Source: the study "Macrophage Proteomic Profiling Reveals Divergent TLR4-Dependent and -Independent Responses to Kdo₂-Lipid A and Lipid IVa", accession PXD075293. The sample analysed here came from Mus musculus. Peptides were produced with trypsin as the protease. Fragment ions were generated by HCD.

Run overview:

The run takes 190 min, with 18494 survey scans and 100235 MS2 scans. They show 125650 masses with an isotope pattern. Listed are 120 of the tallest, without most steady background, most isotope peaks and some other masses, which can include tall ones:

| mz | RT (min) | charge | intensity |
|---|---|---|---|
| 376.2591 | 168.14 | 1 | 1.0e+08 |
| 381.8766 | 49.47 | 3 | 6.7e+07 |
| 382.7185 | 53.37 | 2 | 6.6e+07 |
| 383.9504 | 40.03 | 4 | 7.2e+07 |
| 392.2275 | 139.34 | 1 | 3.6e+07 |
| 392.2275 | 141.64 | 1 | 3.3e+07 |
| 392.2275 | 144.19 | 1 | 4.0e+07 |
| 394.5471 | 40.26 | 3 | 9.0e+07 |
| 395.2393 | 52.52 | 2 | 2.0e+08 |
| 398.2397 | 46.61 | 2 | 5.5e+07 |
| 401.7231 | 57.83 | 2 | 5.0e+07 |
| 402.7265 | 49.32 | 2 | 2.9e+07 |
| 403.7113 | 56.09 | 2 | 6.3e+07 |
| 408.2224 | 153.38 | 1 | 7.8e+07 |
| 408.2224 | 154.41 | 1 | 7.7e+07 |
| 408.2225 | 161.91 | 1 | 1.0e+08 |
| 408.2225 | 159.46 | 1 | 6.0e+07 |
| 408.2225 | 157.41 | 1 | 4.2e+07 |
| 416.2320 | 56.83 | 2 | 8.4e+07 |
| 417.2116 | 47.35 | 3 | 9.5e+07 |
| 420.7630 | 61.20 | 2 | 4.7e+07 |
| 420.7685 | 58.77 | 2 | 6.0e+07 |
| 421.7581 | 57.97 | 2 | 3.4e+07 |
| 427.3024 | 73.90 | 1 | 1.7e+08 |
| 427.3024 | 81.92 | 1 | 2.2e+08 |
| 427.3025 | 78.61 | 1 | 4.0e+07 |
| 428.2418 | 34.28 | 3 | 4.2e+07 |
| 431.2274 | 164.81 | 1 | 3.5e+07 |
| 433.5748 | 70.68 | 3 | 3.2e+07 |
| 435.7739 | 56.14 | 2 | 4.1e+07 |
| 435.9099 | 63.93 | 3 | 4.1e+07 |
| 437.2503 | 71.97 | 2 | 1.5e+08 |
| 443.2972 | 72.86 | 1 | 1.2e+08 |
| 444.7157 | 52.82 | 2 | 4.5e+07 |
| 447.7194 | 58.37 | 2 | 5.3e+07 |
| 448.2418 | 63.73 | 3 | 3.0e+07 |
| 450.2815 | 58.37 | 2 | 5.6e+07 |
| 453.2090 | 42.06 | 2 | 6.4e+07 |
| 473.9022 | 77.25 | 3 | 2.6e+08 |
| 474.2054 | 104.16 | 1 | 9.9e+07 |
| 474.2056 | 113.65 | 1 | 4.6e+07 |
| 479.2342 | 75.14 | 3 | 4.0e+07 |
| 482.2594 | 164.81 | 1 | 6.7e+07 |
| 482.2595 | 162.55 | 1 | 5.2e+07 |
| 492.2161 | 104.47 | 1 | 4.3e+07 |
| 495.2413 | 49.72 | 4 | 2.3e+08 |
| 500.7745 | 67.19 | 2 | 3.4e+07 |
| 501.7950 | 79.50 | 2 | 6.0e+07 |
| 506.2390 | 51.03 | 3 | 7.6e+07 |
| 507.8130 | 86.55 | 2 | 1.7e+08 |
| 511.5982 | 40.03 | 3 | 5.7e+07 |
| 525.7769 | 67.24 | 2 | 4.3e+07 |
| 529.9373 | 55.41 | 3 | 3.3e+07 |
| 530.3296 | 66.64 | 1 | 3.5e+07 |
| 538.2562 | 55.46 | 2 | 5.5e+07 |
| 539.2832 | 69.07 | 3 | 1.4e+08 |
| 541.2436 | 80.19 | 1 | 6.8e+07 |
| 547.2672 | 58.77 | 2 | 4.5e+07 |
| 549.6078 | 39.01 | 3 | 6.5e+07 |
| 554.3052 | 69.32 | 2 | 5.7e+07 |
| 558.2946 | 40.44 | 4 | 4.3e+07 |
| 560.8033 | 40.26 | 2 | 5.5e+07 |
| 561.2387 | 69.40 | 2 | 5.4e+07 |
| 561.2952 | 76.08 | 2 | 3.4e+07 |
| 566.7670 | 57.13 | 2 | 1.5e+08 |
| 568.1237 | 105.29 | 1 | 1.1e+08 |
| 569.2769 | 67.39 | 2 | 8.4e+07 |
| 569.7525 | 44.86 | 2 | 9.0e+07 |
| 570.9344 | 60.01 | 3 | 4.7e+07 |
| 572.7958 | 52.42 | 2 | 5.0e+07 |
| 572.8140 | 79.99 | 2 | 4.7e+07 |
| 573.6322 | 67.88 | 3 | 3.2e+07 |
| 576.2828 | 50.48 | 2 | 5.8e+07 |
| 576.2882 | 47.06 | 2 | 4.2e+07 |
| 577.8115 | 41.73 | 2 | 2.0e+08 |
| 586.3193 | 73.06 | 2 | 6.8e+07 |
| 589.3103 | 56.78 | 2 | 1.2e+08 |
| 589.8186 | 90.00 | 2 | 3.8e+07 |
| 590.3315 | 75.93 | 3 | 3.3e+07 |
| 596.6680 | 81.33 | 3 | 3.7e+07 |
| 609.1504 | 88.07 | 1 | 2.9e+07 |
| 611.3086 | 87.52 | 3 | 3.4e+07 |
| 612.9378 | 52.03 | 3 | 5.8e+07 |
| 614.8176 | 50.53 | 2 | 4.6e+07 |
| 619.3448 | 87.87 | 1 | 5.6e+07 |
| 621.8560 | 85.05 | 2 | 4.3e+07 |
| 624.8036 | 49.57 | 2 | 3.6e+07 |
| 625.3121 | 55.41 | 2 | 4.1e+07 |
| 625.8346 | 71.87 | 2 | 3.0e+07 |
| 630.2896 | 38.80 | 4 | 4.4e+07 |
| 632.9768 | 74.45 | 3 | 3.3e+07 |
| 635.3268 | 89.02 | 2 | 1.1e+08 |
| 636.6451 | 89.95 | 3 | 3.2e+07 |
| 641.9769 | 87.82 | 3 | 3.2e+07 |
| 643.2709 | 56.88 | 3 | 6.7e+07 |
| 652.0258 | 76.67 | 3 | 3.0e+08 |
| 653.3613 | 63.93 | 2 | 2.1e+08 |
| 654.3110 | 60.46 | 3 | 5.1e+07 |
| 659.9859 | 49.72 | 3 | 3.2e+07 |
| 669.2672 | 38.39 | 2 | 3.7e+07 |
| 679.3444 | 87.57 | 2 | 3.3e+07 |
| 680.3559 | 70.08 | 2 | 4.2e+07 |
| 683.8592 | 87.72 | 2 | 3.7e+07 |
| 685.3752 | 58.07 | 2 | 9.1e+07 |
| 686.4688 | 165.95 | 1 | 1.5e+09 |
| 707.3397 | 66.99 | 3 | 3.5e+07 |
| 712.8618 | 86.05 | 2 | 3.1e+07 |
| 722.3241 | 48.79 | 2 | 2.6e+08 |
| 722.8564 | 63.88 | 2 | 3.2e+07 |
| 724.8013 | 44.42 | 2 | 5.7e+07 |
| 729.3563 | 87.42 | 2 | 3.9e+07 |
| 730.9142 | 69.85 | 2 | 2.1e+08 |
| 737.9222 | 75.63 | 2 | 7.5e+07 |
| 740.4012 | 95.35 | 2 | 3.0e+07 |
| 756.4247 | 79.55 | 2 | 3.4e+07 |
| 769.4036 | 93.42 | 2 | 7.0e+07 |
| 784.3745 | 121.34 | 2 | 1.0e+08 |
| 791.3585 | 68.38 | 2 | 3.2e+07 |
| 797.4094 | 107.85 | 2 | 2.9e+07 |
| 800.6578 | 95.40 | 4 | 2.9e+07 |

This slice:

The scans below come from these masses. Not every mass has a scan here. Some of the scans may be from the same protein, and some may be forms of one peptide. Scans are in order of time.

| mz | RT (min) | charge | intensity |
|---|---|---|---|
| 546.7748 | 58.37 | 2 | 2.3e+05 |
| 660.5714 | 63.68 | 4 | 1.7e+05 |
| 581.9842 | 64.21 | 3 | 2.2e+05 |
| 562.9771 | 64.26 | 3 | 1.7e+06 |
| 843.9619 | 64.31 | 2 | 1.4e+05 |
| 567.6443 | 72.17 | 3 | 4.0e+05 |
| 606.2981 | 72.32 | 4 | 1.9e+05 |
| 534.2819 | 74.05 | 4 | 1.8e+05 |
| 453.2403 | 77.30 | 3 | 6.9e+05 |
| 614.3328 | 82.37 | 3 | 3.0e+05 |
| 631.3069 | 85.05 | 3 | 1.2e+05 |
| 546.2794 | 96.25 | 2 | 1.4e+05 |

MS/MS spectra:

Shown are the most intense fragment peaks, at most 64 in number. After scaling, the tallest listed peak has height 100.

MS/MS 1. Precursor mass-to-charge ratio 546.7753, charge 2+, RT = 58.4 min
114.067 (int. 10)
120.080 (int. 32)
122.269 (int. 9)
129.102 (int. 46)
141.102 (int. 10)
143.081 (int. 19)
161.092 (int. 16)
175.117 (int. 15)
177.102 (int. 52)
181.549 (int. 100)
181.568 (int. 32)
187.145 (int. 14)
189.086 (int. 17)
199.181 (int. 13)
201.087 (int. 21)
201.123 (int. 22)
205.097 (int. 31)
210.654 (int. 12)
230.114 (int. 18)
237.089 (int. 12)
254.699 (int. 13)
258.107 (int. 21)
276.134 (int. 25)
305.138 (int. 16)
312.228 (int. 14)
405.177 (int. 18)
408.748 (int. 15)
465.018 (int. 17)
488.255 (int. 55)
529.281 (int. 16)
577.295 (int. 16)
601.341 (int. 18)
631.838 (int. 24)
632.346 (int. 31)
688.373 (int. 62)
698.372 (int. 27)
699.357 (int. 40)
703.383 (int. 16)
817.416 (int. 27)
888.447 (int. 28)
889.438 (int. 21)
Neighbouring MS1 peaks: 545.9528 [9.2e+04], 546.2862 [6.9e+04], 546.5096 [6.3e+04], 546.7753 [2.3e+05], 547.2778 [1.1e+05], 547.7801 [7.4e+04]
Putative peptide: GFAESIANQR [99%]
Assigned peaks: 175.117 is y1 | 488.255 is y4 | 601.341 is y5 | 688.373 is y6 | 817.416 is y7 | 888.447 is y8 | 205.097 is b2 | 276.134 is b3 | 405.177 is b4 | 177.102 is a2 | 120.080 is imm. F

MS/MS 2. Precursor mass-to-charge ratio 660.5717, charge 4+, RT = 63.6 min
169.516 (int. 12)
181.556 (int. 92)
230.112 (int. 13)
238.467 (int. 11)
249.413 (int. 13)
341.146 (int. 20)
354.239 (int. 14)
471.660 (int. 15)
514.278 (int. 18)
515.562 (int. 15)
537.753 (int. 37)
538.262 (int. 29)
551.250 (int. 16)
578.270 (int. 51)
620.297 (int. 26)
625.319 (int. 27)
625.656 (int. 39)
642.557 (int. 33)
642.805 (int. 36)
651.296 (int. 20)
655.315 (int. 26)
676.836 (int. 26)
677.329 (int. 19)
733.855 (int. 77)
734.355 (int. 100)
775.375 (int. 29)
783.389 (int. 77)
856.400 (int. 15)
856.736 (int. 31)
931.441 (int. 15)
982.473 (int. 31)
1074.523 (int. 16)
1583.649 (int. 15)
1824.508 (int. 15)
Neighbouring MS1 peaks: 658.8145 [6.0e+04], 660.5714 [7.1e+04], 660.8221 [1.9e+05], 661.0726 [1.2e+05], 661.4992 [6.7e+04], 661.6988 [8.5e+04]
Putative peptide: ARPPSEHSTEFLNVPDQGVAGM[Oxidation]QR [90%]
Assigned peaks: 578.270 is y5 | 677.329 is y6 | 734.355 is y7 | 537.753 is y10^2 | 856.736 is y23^3 | 775.375 is b7 | 620.297 is b11^2 | 676.836 is b12^2 | 733.855 is b13^2 | 783.389 is b14^2 | 341.146 is internal PDQ

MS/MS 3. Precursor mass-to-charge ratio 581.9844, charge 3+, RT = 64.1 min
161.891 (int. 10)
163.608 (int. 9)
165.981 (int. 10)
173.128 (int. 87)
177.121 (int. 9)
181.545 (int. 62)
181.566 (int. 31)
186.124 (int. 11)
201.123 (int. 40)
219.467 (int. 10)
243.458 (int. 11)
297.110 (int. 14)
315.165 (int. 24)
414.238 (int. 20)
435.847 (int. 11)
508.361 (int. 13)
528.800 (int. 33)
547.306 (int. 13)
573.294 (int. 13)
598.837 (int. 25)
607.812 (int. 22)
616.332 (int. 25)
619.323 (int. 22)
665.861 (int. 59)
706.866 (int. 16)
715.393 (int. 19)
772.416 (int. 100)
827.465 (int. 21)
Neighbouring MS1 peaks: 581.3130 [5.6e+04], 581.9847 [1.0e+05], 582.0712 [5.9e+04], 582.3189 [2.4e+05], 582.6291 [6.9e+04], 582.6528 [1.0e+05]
Putative peptide: TVNVVQFEPNK[Carbamidomethyl]GAVGK [35%]
Assigned peaks: 827.465 is y8 | 616.332 is y11^2 | 665.861 is y12^2 | 715.393 is y13^2 | 772.416 is y14^2 | 201.123 is b2 | 315.165 is b3 | 414.238 is b4 | 186.124 is y2-H2O | 607.812 is y11-NH3^2 | 706.866 is y13-NH3^2 | 173.128 is a2

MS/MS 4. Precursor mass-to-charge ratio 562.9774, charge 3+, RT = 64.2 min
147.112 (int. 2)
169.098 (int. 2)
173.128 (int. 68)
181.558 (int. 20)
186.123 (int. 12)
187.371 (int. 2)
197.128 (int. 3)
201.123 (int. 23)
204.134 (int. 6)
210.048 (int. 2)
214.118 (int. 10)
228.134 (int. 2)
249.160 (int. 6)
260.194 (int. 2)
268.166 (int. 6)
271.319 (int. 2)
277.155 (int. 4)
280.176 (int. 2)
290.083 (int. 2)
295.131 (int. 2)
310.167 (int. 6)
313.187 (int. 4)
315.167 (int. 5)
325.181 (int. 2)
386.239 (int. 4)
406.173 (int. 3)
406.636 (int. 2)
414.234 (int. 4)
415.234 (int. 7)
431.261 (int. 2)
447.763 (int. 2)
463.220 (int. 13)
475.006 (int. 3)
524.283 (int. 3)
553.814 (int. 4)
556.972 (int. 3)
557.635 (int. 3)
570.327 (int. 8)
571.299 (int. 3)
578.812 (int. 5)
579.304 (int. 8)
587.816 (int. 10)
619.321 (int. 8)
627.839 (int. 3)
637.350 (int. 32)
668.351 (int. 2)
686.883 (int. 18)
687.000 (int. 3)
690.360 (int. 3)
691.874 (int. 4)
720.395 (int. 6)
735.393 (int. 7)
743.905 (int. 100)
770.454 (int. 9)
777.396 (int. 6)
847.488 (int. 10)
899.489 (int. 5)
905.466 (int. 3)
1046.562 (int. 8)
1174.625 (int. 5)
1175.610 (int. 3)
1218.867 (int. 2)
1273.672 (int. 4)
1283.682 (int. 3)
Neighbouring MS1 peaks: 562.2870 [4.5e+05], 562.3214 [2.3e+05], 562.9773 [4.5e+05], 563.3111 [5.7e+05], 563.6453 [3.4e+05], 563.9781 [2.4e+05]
Putative peptide: TVNVVQFEPNKGAVGK [99%]
Assigned peaks: 147.112 is y1 | 204.134 is y2 | 431.261 is y5 | 770.454 is y8 | 899.489 is y9 | 1046.562 is y10 | 1174.625 is y11 | 587.816 is y11^2 | 637.350 is y12^2 | 686.883 is y13^2 | 743.905 is y14^2 | 201.123 is b2 | 315.167 is b3 | 414.234 is b4 | 186.123 is y2-H2O | 578.812 is y11-H2O^2 | 579.304 is y11-NH3^2 | 735.393 is y14-NH3^2 | 173.128 is a2 | 386.239 is a4 | 556.972 is p-H2O^3 | 214.118 is internal VN | 228.134 is internal VQ | 313.187 is internal VNV

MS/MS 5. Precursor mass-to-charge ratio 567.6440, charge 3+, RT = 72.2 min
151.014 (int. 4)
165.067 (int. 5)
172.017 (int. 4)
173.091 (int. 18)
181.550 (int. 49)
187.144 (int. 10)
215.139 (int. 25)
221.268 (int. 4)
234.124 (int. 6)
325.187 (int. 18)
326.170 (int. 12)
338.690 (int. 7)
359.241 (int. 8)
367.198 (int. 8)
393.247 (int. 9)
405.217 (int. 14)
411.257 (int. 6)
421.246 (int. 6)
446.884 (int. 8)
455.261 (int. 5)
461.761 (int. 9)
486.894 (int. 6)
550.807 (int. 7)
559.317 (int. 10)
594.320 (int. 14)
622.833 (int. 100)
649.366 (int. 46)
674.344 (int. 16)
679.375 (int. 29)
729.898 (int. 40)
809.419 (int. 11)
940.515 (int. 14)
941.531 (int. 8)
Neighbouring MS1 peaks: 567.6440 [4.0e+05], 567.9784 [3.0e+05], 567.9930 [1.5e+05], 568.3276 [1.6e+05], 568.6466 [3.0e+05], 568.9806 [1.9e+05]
Putative peptide: ELTIGSK[Carbamidomethyl]LQDAEIAR [70%]
Assigned peaks: 359.241 is y3 | 559.317 is y5 | 674.344 is y6 | 550.807 is y9^2 | 594.320 is y10^2 | 622.833 is y11^2 | 679.375 is y12^2 | 729.898 is y13^2 | 326.170 is b3-H2O | 215.139 is a2

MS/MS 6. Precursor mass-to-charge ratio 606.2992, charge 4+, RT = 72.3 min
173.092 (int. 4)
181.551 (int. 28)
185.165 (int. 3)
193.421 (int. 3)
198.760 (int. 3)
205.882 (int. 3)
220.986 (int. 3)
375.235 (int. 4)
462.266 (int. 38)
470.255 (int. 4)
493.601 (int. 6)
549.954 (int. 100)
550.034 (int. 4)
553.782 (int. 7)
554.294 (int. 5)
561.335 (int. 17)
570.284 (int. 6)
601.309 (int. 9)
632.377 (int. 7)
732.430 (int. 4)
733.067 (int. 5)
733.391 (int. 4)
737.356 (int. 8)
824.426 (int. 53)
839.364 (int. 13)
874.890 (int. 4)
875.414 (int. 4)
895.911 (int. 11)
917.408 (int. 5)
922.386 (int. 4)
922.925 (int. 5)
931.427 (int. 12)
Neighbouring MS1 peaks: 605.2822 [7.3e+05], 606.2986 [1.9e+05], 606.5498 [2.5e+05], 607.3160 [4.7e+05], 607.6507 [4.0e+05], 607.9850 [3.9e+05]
Putative peptide: VIDRFDEGEEEKDDLAVSSIR [90%]
Assigned peaks: 375.235 is y3 | 462.266 is y4 | 561.335 is y5 | 632.377 is y6 | 839.364 is b14^2 | 895.911 is b15^2 | 931.427 is b16^2 | 185.165 is a2

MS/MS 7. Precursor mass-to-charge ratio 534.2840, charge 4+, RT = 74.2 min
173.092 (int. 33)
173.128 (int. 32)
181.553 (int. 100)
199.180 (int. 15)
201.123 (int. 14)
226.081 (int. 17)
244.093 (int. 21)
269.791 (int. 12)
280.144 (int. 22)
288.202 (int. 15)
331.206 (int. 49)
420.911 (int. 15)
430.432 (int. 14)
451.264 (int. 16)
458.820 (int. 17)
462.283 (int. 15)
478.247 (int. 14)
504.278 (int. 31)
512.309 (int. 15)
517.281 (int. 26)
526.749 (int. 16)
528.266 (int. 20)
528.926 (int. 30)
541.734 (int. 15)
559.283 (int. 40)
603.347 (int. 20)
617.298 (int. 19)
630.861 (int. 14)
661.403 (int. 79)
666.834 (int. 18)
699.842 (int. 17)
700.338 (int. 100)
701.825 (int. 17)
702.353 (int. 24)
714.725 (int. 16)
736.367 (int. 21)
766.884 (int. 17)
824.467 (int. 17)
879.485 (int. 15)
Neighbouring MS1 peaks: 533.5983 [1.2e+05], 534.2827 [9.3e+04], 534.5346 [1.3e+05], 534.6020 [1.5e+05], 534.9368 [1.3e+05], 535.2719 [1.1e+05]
Putative peptide: EKEIAETRFEVAQVESLR [90%]
Assigned peaks: 288.202 is y2 | 504.278 is y4 | 603.347 is y5 | 451.264 is y8^2 | 700.338 is b6 | 617.298 is b10^2 | 666.834 is b11^2 | 702.353 is b12^2

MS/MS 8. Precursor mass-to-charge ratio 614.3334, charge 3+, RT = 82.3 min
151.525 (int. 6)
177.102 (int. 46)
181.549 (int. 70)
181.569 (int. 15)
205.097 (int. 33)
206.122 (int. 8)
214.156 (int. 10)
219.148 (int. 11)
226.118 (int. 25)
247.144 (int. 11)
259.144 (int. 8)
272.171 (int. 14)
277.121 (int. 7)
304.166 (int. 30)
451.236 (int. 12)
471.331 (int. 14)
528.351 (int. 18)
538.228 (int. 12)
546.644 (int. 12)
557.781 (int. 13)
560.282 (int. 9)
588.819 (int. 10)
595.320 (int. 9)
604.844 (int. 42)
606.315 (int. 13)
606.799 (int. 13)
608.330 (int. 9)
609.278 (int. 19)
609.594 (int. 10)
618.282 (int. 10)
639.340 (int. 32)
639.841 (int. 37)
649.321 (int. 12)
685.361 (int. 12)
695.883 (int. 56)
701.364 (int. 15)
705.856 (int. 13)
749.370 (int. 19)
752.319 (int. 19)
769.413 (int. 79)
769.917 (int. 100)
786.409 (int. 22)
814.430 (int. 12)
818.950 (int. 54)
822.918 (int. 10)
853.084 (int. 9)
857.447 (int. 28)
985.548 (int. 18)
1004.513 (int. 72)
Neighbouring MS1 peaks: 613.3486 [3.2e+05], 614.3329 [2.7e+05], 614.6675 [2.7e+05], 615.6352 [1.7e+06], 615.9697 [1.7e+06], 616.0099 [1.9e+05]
Putative peptide: GFVFITFKEEDPVK[Carbamidomethyl]K [25%] or GFVFITFK[Carbamidomethyl]EEDPVKK [20%] or GFVFITFKEE[Carbamidomethyl]DPVKK [10%] or GFVFITFKE[Carbamidomethyl]EDPVKK [10%]
Assigned peaks, assuming the first: 528.351 is y4 | 588.819 is y9^2 | 639.340 is y10^2 | 695.883 is y11^2 | 769.413 is y12^2 | 818.950 is y13^2 | 205.097 is b2 | 304.166 is b3 | 451.236 is b4 | 705.856 is b12^2 | 177.102 is a2 | 608.330 is p-H2O^3 | 639.841 is y10^2 iso1 | 769.917 is y12^2 iso1

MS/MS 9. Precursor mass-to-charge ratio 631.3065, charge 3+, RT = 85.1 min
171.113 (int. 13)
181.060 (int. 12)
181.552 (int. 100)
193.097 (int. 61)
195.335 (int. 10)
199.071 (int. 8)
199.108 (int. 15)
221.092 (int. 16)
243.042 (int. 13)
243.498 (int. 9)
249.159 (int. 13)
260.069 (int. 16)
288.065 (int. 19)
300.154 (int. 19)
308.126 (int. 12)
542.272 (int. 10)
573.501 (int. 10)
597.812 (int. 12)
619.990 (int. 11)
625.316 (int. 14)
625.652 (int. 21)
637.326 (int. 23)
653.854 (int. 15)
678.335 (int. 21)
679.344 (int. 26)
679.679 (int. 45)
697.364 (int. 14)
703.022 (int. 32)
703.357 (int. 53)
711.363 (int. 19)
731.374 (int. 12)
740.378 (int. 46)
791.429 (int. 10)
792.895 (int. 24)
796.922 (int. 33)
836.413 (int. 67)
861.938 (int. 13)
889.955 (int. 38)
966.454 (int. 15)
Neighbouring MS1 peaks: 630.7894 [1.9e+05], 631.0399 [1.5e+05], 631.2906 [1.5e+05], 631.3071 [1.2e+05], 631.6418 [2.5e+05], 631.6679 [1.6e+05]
Putative peptide: GYSYDLKVEEAYDLAR [90%]
Assigned peaks: 637.326 is y5 | 966.454 is y8 | 653.854 is y11^2 | 711.363 is y12^2 | 792.895 is y13^2 | 836.413 is y14^2 | 221.092 is b2 | 308.126 is b3 | 193.097 is a2 | 625.316 is p-H2O^3 | 300.154 is internal DLA | 625.652 is p-H2O^3 iso1

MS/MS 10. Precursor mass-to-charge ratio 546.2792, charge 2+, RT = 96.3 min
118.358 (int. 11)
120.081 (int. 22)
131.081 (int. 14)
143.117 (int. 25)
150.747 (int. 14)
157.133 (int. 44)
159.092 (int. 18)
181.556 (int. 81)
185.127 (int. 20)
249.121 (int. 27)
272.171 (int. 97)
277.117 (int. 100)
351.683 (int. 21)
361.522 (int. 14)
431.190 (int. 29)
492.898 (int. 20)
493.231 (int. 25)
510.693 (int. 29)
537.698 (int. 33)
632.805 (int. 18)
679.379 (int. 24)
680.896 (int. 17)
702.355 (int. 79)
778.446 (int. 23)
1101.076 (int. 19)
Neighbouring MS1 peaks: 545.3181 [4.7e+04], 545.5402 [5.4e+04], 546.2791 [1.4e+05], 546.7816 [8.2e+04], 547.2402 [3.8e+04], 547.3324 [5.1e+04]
Putative peptide: not identified

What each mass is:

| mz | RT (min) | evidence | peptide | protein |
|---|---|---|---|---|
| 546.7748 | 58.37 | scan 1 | GFAESIANQR | Exosc9 |
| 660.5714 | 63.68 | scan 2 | ARPPSEHSTEFLNVPDQGVAGM[Oxidation]QR | Myo1f |
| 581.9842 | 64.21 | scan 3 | TVNVVQFEPNK[Carbamidomethyl]GAVGK (only a guess) | Gars1, if the peptide is right |
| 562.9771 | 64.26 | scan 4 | TVNVVQFEPNKGAVGK | Gars1 |
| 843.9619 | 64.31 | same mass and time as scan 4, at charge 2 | TVNVVQFEPNKGAVGK | Gars1 |
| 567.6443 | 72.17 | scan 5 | ELTIGSK[Carbamidomethyl]LQDAEIAR (uncertain) | S100a6, if the peptide is right |
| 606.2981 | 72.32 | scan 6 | VIDRFDEGEEEKDDLAVSSIR | Aatf |
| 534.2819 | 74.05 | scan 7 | EKEIAETRFEVAQVESLR | Tpr |
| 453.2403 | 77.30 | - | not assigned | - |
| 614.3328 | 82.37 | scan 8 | GFVFITFKEEDPVK[Carbamidomethyl]K (only a guess) | Hnrnpab, if the peptide is right |
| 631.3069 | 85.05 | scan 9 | GYSYDLKVEEAYDLAR | Psmb5 |
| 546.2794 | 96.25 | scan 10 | not assigned | - |